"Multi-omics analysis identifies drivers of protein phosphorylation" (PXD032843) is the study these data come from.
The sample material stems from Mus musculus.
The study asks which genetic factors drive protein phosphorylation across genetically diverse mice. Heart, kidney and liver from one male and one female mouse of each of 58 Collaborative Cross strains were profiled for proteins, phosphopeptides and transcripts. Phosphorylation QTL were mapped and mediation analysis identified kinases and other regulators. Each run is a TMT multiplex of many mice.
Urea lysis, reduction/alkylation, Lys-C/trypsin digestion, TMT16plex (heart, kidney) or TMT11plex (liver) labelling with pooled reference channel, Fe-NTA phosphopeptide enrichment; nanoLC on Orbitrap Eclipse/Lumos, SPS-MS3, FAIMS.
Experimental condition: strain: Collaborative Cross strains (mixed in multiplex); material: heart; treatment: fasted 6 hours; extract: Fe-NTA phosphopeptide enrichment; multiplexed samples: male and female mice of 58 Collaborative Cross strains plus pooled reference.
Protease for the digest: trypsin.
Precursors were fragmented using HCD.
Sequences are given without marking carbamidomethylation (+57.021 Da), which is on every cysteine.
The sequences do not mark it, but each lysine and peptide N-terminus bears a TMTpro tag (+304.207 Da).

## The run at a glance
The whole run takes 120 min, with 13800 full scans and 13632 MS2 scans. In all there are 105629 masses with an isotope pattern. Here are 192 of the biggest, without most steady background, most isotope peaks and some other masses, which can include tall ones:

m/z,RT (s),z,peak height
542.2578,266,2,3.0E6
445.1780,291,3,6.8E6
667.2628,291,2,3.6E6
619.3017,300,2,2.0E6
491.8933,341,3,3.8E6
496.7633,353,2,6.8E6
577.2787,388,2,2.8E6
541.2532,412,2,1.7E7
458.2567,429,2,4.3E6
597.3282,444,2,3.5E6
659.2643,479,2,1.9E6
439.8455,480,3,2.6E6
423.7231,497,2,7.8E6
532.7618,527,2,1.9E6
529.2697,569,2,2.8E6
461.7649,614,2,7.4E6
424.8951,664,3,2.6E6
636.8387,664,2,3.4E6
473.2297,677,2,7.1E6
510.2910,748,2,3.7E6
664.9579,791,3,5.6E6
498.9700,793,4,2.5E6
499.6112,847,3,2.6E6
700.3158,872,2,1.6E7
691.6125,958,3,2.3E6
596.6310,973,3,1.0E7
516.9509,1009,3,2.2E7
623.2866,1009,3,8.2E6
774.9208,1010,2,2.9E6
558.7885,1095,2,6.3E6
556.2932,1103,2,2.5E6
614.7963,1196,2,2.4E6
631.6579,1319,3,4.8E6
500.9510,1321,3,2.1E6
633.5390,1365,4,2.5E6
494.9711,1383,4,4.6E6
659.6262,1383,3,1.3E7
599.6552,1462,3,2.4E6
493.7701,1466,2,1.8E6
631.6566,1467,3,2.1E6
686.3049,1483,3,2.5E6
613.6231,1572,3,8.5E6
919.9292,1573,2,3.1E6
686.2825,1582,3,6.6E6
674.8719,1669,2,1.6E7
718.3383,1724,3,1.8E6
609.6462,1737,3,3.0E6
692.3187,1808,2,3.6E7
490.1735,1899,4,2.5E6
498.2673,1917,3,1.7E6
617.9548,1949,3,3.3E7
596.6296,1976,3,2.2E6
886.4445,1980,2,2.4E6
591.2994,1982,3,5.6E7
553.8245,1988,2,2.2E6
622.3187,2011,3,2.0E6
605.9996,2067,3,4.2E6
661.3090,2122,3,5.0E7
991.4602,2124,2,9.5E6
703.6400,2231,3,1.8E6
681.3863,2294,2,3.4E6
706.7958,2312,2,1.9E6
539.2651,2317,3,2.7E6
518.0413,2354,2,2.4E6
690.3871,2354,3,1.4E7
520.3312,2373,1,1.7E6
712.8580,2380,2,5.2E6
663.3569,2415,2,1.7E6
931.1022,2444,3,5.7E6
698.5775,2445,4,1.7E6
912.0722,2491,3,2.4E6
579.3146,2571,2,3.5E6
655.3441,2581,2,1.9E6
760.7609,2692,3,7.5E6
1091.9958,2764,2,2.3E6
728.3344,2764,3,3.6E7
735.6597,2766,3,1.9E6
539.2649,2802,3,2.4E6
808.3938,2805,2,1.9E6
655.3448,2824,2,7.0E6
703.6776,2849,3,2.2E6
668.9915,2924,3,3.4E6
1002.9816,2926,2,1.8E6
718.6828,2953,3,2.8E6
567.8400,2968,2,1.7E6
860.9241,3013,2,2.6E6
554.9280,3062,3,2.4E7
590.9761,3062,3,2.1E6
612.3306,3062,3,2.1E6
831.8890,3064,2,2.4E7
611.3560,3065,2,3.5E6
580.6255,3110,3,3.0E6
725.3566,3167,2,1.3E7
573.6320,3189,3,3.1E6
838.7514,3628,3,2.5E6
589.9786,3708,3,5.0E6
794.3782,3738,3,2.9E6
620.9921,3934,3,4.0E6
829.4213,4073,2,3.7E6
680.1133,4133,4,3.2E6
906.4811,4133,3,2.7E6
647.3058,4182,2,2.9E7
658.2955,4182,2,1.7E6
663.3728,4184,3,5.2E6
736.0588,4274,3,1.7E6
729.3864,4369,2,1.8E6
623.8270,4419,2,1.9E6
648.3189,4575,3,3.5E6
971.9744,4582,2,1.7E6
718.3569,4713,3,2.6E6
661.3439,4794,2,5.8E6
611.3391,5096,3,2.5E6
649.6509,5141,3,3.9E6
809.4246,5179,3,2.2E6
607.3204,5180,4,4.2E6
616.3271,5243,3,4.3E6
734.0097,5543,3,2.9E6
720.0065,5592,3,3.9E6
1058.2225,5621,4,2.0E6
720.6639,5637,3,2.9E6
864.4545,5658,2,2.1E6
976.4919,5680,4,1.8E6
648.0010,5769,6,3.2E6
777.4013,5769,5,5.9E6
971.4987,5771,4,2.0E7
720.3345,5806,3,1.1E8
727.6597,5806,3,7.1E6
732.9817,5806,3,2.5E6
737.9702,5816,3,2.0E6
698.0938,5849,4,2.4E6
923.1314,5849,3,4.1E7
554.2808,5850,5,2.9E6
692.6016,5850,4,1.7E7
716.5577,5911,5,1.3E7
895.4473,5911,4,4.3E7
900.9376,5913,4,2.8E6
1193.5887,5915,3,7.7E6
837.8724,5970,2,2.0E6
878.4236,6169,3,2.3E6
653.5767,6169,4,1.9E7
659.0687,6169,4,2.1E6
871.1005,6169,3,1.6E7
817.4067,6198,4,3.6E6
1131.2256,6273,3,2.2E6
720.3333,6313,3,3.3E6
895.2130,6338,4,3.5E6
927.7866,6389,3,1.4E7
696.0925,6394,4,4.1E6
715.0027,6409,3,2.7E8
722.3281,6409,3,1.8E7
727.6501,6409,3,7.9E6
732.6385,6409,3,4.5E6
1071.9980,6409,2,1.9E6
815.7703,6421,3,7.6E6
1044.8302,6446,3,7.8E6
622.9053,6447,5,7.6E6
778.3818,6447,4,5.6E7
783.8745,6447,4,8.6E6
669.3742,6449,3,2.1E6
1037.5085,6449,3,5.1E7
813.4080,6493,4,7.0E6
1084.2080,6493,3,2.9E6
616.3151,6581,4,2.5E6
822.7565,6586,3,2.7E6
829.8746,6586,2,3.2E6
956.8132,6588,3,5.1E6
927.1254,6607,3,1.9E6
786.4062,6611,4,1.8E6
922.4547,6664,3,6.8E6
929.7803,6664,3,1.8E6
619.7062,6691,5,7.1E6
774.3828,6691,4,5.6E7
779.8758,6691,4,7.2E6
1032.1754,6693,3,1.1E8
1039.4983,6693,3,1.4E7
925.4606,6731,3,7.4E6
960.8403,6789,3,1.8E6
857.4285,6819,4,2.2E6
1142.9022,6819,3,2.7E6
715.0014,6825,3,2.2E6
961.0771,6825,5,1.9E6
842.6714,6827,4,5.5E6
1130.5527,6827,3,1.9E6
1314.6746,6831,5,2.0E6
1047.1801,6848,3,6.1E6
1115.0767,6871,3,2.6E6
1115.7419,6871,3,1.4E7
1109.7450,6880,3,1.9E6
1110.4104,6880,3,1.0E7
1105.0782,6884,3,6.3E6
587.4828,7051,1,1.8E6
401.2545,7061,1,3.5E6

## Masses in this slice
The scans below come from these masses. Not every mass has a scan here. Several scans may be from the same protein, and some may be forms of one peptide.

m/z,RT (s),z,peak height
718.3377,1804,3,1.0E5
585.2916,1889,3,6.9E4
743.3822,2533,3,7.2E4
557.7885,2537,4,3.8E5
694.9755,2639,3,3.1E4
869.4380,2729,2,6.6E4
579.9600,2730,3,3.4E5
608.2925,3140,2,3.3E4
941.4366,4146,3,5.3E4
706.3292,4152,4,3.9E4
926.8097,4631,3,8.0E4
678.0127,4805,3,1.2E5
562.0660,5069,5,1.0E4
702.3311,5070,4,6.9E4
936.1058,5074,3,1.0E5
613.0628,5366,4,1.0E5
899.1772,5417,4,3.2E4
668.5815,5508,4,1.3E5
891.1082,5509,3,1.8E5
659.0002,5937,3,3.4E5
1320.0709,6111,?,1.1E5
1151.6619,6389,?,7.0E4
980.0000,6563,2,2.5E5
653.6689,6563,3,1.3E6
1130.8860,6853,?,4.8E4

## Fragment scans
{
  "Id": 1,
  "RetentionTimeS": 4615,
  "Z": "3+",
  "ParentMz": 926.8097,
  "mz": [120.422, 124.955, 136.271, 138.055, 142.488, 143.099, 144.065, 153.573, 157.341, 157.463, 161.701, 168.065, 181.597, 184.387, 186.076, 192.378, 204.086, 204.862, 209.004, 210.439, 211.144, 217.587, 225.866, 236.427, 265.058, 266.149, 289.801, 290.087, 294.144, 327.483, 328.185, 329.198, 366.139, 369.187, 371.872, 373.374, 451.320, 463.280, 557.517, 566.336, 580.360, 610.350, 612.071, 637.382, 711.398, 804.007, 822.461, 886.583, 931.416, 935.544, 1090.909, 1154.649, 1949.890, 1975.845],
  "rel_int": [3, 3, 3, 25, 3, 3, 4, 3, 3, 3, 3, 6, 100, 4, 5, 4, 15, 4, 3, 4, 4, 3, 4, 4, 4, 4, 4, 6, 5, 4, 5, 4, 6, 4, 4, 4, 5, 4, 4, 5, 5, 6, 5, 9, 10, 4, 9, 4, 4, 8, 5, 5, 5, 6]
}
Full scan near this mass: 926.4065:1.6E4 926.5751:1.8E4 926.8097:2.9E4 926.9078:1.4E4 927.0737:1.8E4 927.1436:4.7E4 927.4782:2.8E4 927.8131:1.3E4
Match: SAFTPATATGSS(ph)PSPVLGQGEK
Estimated confidence: 0.35
Other candidates: SAFTPATATGSSPS(ph)PVLGQGEK [0.30]; SAFTPATATGS(ph)SPSPVLGQGEK [0.10]; SAFTPAT(ph)ATGSSPSPVLGQGEK [0.05]
Localization is not certain.
Fragment assignments (first sequence): 451.320 y1, 463.280 b2, 566.336 y8^2+, 580.360 y2, 610.350 b3, 637.382 y3, 711.398 b4, 822.461 y5, 935.544 y6

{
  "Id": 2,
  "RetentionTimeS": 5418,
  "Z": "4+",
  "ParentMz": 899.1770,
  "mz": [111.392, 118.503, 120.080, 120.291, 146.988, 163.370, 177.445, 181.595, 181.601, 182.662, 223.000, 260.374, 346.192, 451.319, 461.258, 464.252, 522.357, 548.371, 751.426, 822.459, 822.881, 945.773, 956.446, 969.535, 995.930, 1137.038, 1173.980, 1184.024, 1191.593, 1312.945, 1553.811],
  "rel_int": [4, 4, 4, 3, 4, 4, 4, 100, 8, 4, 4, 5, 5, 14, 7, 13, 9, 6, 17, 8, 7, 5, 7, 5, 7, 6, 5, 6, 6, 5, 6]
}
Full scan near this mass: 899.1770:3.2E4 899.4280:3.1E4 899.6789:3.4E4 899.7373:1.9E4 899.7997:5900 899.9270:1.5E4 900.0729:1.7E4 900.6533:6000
Match: SNSFSDEREFSAPST(ph)PTGTLEFAGGDAK
Estimated confidence: 0.15
Other candidates: S(ph)NSFSDEREFSAPSTPTGTLEFAGGDAK [0.10]; SNS(ph)FSDEREFSAPSTPTGTLEFAGGDAK [0.10]; SNSFSDEREFS(ph)APSTPTGTLEFAGGDAK [0.05]
Localization is not certain.
Fragment assignments (first sequence): 120.080 imm. F, 451.319 y1, 522.357 y2, 751.426 y5, 822.459 y6, 822.881 b12-17^2+, 969.535 y7

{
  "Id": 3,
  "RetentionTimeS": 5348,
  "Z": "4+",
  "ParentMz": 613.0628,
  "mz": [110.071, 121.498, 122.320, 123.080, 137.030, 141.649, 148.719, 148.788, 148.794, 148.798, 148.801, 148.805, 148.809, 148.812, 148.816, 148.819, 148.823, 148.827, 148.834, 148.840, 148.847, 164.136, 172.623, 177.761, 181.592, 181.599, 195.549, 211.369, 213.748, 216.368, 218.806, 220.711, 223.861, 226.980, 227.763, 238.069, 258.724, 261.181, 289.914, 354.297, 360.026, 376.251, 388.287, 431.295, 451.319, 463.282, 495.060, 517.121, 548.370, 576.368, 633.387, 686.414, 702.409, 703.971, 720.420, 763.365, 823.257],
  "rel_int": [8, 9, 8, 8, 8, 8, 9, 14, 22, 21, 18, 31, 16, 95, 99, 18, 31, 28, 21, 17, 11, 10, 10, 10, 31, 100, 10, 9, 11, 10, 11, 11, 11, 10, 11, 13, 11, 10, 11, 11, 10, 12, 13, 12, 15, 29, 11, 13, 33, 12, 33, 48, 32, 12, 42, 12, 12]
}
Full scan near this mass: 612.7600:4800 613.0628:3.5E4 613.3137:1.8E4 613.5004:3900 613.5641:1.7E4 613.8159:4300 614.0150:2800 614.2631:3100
Match: ASLGSLEGEVEAEASS(ph)PK
Estimated confidence: 0.60
Other candidates: ASLGSLEGEVEAEAS(ph)SPK [0.25]
Localization is not certain.
Fragment assignments (first sequence): 376.251 b1, 451.319 y1, 463.282 b2, 548.370 y2, 576.368 b3, 633.387 b4, 702.409 b5-18, 720.420 b5

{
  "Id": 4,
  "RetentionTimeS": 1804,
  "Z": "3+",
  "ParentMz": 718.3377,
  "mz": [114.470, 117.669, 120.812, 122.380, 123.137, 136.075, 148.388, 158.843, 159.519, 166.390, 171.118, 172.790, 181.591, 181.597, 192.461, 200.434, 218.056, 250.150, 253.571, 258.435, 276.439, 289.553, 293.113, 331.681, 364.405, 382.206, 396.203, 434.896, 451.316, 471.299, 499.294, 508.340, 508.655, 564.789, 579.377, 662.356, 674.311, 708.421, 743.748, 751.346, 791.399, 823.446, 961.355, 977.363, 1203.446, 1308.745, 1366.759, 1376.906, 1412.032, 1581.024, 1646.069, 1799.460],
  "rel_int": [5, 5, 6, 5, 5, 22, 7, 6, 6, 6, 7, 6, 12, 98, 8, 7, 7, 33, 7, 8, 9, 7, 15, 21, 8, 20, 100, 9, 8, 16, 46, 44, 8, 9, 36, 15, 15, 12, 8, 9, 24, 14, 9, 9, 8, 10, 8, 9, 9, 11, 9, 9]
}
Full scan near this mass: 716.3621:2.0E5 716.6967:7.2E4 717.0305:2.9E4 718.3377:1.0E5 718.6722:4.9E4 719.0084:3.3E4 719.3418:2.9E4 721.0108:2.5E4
Match: GHYEVTGS(ph)DDEAGK
Estimated confidence: 0.50
Other candidates: GHYEVT(ph)GSDDEAGK [0.50]
Localization is not certain.
Fragment assignments (first sequence): 136.075 imm. Y, 250.150 b2^2+, 293.113 internal YE, 331.681 b3^2+, 396.203 b4^2+, 451.316 y1, 471.299 a2, 499.294 b2, 508.340 y2, 579.377 y3, 662.356 b3, 674.311 b10-98^2+, 708.421 y4, 791.399 b4, 823.446 y5

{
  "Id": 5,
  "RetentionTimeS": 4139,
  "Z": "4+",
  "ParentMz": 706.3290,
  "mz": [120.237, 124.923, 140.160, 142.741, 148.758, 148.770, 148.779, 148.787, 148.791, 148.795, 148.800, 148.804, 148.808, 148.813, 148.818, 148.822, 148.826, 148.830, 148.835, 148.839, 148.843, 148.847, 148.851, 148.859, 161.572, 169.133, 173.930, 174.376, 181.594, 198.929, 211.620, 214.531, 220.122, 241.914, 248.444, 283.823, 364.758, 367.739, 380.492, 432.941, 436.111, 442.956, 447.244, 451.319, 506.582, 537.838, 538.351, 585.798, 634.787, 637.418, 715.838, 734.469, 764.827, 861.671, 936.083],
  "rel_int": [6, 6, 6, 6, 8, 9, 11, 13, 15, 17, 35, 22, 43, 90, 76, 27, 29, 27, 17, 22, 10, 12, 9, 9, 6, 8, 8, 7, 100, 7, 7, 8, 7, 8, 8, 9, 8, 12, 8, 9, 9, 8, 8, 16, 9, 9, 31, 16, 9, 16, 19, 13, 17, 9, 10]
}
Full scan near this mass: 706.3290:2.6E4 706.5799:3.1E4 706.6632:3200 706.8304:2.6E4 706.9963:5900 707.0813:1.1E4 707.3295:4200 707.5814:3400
Match: AVS(ph)M(ox)HEVNMEMAENDPVSK
Estimated confidence: 0.90
Fragment assignments: 367.739 y4^2+, 451.319 y1, 538.351 y2, 585.798 b8-98^2+, 634.787 b8^2+, 637.418 y3, 715.838 b10-98^2+, 734.469 y4, 764.827 b10^2+

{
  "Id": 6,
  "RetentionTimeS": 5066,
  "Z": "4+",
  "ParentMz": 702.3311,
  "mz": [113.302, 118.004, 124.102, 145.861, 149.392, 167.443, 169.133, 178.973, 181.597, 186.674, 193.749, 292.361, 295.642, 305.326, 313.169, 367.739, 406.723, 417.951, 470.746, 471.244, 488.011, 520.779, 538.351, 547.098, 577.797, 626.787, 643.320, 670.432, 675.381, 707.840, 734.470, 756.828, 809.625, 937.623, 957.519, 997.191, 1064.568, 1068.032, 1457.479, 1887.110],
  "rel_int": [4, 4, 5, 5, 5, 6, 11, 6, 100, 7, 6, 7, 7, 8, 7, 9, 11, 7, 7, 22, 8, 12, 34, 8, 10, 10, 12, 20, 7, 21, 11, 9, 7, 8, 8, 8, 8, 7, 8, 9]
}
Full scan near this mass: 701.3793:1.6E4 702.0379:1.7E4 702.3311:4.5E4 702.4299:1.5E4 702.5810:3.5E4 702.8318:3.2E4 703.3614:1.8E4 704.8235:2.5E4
Against scan 5, this peptide measures about 15.99 Da lighter. Recurring here: that scan's y2, y4 and y4^2+. Shifted by that mass, divided by the ion's charge: scan 5's b8^2+ to 626.787, b10^2+ to 756.828.
Match: AVS(ph)MHEVNMEMAENDPVSK
Estimated confidence: 0.99
Fragment assignments: 367.739 y4^2+, 406.723 b5-98^2+, 471.244 b6-98^2+, 520.779 b7-98^2+, 538.351 y2, 577.797 b8-98^2+, 626.787 b8^2+, 643.320 b9-98^2+, 675.381 b4-98, 707.840 b10-98^2+, 734.470 y4, 756.828 b10^2+

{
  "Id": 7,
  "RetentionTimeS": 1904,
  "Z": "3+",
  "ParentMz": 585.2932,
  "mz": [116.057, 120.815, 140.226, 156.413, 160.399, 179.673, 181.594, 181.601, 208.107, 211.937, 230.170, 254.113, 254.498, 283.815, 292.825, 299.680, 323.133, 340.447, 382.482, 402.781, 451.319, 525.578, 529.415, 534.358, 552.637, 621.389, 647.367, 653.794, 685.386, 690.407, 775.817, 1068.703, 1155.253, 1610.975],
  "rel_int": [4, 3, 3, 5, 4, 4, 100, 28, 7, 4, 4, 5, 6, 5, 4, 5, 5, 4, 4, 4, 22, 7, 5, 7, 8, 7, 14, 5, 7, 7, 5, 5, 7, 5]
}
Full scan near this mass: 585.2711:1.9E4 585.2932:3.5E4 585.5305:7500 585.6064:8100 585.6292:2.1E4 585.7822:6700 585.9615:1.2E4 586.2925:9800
Match: GDLGASS(ph)PSM(ox)K
Estimated confidence: 0.65
Other candidates: GDLGAS(ph)SPSM(ox)K [0.20]
Localization is not certain.
Fragment assignments (first sequence): 299.680 y2^2+, 451.319 y1, 534.358 y2-64, 552.637 prec-98^3+, 621.389 y3-64, 647.367 b4, 685.386 y3

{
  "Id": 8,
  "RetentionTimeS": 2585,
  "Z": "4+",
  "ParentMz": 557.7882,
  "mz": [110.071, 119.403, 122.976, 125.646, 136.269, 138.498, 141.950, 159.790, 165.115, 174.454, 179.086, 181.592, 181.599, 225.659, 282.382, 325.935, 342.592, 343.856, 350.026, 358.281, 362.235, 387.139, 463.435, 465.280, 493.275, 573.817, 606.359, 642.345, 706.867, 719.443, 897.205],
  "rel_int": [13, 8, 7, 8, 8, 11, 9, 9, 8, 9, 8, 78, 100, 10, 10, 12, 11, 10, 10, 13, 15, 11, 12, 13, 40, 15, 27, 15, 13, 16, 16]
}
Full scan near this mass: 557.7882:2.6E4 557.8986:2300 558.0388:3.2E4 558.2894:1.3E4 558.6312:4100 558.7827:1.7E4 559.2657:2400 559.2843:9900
Match: GMIIEHEGDRPAS(ph)K
Estimated confidence: 0.90
Fragment assignments: 110.071 imm. H, 362.235 b1, 465.280 a2, 493.275 b2, 606.359 b3, 719.443 b4

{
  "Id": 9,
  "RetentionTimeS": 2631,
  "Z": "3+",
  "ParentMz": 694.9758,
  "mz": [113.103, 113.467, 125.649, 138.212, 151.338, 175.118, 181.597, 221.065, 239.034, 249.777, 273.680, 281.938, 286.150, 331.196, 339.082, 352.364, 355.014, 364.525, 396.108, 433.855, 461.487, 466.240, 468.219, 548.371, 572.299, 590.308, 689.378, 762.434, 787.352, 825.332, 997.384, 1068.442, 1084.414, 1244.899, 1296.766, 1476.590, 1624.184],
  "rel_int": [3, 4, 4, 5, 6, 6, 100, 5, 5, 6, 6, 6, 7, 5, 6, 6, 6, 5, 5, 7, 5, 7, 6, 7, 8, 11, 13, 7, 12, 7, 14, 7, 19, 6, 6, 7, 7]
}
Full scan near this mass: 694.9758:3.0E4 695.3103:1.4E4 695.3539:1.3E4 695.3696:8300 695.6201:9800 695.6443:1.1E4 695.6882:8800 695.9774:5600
Match: SS(ph)EVVLSGDDEDYQR
Estimated confidence: 0.55
Other candidates: S(ph)SEVVLSGDDEDYQR [0.45]
Localization is not certain.
Fragment assignments (first sequence): 175.118 y1, 286.150 y2-17, 466.240 y3, 590.308 b3-98, 689.378 b4-98, 787.352 b4, 825.332 y6, 997.384 y8, 1084.414 y9

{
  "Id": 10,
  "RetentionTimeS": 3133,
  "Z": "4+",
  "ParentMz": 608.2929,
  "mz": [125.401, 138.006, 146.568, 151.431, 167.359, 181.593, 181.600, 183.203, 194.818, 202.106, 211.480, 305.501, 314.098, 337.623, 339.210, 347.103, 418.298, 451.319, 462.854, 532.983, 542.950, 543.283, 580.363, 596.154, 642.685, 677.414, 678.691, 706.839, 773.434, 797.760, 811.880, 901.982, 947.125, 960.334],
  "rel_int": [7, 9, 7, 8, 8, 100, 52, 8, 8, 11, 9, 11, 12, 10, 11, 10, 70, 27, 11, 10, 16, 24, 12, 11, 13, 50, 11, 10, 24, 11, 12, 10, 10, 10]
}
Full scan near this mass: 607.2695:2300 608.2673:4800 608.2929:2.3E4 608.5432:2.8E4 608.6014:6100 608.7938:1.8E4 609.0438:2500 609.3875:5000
Match: LPEEPS(ph)SEDEQQPEK
Estimated confidence: 0.45
Other candidates: LPEEPSS(ph)EDEQQPEK [0.40]
Localization is not certain.
Fragment assignments (first sequence): 339.210 y3^2+, 418.298 b1, 451.319 y1, 580.363 y2, 677.414 y3, 773.434 b4

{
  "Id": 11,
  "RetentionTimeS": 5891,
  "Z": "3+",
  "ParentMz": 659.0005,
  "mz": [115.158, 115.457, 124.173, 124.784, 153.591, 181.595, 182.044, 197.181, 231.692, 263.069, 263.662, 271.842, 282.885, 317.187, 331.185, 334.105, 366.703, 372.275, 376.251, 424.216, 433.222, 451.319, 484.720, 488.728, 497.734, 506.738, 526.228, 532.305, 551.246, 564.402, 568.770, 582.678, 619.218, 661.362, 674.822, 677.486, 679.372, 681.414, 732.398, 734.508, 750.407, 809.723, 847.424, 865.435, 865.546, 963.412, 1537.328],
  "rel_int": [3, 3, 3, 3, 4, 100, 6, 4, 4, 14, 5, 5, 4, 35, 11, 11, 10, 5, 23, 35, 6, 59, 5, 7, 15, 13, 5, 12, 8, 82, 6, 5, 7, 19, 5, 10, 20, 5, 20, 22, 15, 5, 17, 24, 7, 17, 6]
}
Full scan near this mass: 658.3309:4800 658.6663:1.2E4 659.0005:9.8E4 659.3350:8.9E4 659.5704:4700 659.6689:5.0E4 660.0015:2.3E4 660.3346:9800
Match: ASS(ph)FADM(ox)MGILK
Estimated confidence: 0.70
Other candidates: AS(ph)SFADM(ox)MGILK [0.30]
Localization is not certain.
Fragment assignments (first sequence): 263.069 internal DM(ox), 334.105 internal ADM(ox), 376.251 b1, 451.319 y1, 532.305 b3-98, 564.402 y2, 677.486 y3, 679.372 b4-98, 734.508 y4, 750.407 b5-98, 865.435 b6-98, 865.546 y5, 963.412 b6

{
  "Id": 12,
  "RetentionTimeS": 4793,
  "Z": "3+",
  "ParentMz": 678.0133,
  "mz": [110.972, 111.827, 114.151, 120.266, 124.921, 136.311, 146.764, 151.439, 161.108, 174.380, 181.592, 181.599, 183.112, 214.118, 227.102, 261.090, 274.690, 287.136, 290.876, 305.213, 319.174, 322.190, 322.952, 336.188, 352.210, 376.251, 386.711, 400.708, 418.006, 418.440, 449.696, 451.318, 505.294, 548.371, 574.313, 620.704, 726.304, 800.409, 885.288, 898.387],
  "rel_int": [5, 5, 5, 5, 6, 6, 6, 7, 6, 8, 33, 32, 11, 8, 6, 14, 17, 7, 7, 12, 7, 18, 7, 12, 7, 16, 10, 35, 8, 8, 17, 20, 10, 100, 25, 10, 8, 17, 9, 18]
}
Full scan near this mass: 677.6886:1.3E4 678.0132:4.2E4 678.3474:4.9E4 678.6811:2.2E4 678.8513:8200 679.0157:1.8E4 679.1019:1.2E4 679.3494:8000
Match: AES(ph)PEMEVNLPK
Estimated confidence: 0.99
Fragment assignments: 274.690 y2^2+, 305.213 intact tag, 376.251 b1, 451.318 y1, 505.294 b2, 548.371 y2, 574.313 b3-98, 800.409 b5-98, 898.387 b5

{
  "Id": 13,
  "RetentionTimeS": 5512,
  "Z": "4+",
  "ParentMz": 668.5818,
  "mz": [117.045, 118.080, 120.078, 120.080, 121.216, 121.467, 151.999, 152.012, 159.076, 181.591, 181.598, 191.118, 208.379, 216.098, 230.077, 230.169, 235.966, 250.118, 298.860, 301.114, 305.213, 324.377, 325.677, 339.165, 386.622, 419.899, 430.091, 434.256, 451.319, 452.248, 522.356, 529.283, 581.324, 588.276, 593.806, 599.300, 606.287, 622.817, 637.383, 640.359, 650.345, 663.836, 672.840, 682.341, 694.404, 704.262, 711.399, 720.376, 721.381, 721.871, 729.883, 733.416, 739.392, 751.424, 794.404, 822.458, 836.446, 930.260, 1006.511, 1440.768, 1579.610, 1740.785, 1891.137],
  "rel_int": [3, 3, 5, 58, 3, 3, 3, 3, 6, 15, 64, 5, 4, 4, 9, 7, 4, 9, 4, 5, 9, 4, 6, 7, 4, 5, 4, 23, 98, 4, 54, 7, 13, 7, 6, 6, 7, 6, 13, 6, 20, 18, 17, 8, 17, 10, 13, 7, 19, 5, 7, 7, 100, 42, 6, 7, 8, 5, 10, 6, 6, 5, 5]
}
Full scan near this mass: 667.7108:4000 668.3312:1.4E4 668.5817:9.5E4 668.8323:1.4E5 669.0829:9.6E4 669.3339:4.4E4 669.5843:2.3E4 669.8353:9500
Match: EFSAPST(ph)PTGTLEFAGGDAK
Estimated confidence: 0.55
Other candidates: EFSAPS(ph)TPTGTLEFAGGDAK [0.35]; EFSAPSTPTGT(ph)LEFAGGDAK [0.05]; EFSAPSTPT(ph)GTLEFAGGDAK [0.05]
Localization is not certain.
Fragment assignments (first sequence): 120.080 imm. F, 159.076 internal SA, 230.077 internal GGD, 301.114 internal AGGD, 305.213 intact tag, 434.256 b1, 451.319 y1, 522.356 y2, 581.324 b2, 599.300 internal PTGTLE, 637.383 y3, 640.359 a3, 650.345 b3-18, 694.404 y4, 711.399 a4, 721.381 b4-18, 733.416 y5-18, 739.392 b4, 751.424 y5, 822.458 y6, 836.446 b5, 1006.511 b7-98

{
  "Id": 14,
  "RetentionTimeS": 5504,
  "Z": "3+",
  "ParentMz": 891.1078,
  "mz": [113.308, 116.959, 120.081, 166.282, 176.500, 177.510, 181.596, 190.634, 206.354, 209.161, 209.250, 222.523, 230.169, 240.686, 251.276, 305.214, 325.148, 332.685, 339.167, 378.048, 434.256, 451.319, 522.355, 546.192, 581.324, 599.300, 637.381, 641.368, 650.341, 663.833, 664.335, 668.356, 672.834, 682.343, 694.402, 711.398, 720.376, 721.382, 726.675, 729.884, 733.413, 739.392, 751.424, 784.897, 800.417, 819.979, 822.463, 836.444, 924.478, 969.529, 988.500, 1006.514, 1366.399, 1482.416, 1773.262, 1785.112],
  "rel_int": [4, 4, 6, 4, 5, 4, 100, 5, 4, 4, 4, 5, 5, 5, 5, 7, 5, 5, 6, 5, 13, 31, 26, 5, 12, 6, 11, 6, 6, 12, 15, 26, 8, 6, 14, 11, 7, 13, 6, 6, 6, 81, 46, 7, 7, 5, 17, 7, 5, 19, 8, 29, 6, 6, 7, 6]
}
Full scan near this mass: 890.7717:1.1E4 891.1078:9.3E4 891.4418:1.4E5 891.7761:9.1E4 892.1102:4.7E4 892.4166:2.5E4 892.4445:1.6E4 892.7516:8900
Match: EFSAPST(ph)PTGTLEFAGGDAK
Estimated confidence: 0.55
Other candidates: EFSAPS(ph)TPTGTLEFAGGDAK [0.30]; EFSAPSTPTGT(ph)LEFAGGDAK [0.05]
Localization is not certain.
Fragment assignments (first sequence): 120.081 imm. F, 305.214 intact tag, 434.256 b1, 451.319 y1, 522.355 y2, 581.324 b2, 599.300 internal PTGTLE, 637.381 y3, 650.341 b3-18, 668.356 b3, 694.402 y4, 711.398 a4, 721.382 b4-18, 733.413 y5-18, 739.392 b4, 751.424 y5, 822.463 y6, 836.444 b5, 969.529 y7, 1006.514 b7-98

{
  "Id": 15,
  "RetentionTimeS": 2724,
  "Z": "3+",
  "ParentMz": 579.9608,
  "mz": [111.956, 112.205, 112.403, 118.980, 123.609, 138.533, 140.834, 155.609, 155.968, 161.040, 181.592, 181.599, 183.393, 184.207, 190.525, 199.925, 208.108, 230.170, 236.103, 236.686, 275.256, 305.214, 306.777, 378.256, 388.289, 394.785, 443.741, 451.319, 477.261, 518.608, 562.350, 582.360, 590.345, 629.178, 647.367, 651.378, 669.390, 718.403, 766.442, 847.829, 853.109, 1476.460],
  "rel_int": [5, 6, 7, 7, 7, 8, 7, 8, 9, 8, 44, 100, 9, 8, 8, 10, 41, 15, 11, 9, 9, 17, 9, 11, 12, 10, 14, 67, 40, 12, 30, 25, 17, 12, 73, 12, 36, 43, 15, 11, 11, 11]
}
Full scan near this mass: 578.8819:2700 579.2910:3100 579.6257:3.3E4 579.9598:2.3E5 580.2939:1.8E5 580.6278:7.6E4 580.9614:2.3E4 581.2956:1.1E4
Match: GDLGASS(ph)PSMK
Estimated confidence: 0.90
Other candidates: GDLGAS(ph)SPSMK [0.10]
Localization is not certain.
Fragment assignments (first sequence): 305.214 intact tag, 451.319 y1, 477.261 b2, 562.350 a3, 582.360 y2, 590.345 b3, 647.367 b4, 651.378 y3-18, 669.390 y3, 718.403 b5, 766.442 y4

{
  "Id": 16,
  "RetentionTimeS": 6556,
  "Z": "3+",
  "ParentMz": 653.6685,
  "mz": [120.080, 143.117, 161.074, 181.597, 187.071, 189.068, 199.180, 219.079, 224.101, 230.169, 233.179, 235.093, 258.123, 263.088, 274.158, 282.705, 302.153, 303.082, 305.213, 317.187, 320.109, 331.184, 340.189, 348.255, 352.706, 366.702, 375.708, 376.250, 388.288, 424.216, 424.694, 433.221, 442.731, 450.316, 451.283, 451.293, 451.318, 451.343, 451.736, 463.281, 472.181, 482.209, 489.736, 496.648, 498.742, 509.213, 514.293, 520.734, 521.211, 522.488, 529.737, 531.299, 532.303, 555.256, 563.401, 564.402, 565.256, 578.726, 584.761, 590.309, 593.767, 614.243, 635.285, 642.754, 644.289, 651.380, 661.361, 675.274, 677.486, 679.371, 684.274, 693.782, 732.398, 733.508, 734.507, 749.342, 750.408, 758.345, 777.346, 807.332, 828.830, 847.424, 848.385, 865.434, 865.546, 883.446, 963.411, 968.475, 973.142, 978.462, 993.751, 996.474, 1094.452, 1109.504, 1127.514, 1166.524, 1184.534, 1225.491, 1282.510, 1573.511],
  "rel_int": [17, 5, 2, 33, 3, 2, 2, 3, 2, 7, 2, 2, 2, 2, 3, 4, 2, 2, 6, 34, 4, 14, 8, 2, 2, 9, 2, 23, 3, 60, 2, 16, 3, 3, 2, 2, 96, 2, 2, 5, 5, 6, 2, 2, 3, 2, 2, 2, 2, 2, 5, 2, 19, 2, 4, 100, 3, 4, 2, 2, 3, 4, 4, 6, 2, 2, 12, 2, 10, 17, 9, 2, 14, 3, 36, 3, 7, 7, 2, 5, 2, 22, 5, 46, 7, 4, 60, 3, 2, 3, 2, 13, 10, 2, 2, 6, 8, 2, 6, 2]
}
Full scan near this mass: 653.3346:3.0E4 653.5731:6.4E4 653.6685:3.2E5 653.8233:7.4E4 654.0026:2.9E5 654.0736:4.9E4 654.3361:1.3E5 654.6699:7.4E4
Match: ASS(ph)FADMMGILK
Estimated confidence: 0.98
Fragment assignments: 120.080 imm. F, 161.074 internal MG-28, 187.071 internal AD, 189.068 internal MG, 235.093 internal MM-28, 263.088 internal MM, 282.705 y2^2+, 302.153 internal MGI, 305.213 intact tag, 320.109 internal MMG, 348.255 a1, 376.250 b1, 451.318 y1, 463.281 b2, 532.303 b3-98, 564.402 y2, 677.486 y3, 679.371 b4-98, 734.507 y4, 750.408 b5-98, 777.346 b4, 848.385 b5, 865.434 b6-98, 865.546 y5, 963.411 b6, 996.474 b7-98, 1094.452 b7, 1127.514 b8-98, 1184.534 b9-98, 1225.491 b8, 1282.510 b9

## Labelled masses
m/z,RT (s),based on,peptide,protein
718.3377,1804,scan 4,GHYEVTGS(ph)DDEAGK (site uncertain),Ahnak
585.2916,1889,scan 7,GDLGASS(ph)PSM(ox)K (site uncertain),Ahnak
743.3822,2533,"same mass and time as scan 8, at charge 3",GMIIEHEGDRPAS(ph)K,Slc8a1
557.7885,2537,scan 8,GMIIEHEGDRPAS(ph)K,Slc8a1
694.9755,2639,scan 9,SS(ph)EVVLSGDDEDYQR (site uncertain),Ahnak
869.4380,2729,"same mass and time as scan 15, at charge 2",GDLGASS(ph)PSMK (site uncertain),Ahnak
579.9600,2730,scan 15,GDLGASS(ph)PSMK (site uncertain),Ahnak
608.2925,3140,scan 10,LPEEPS(ph)SEDEQQPEK (site uncertain),Itsn1
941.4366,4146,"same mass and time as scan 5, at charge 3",AVS(ph)M(ox)HEVNMEMAENDPVSK,Slc8a1
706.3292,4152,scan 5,AVS(ph)M(ox)HEVNMEMAENDPVSK,Slc8a1
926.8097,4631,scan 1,SAFTPATATGSS(ph)PSPVLGQGEK (site uncertain),Itsn1
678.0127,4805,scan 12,AES(ph)PEMEVNLPK,Ahnak
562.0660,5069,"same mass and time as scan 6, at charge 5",AVS(ph)MHEVNMEMAENDPVSK,Slc8a1
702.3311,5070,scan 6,AVS(ph)MHEVNMEMAENDPVSK,Slc8a1
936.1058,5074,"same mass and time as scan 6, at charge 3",AVS(ph)MHEVNMEMAENDPVSK,Slc8a1
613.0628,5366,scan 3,ASLGSLEGEVEAEASS(ph)PK (site uncertain),Ahnak
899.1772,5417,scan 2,SNSFSDEREFSAPST(ph)PTGTLEFAGGDAK (only a guess),"Ahnak, if the peptide is right"
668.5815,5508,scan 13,EFSAPST(ph)PTGTLEFAGGDAK (site uncertain),Ahnak
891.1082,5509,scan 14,EFSAPST(ph)PTGTLEFAGGDAK (site uncertain),Ahnak
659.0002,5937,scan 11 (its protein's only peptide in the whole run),ASS(ph)FADM(ox)MGILK (site uncertain),Mtfr1l (rests on one peptide)
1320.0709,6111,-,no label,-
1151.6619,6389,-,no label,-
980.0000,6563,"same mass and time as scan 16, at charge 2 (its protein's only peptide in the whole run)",ASS(ph)FADMMGILK,Mtfr1l (rests on one peptide)
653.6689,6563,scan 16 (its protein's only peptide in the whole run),ASS(ph)FADMMGILK,Mtfr1l (rests on one peptide)
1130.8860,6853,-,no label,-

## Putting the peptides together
- Scans 1 and 10: 2 peptides of Intersectin-1 (Itsn1, Q9Z0R4). These scans cover residues 329-343 and 884-905 of its 1714 residues.
- Scans 3, 4, 7, 9, 12, 13, 14 and 15: 6 peptides of AHNAK nucleoprotein (Ahnak, E9Q616). These scans cover residues 110-124, 891-902, 5093-5103, 5521-5538, 5561-5580 and 5600-5613 of its 5656 residues. Scan 2 may belong here too.
- Scans 5, 6 and 8: 2 peptides of Sodium/calcium exchanger 1 (Slc8a1, P70414). These scans cover residues 270-283 and 387-405 of its 970 residues.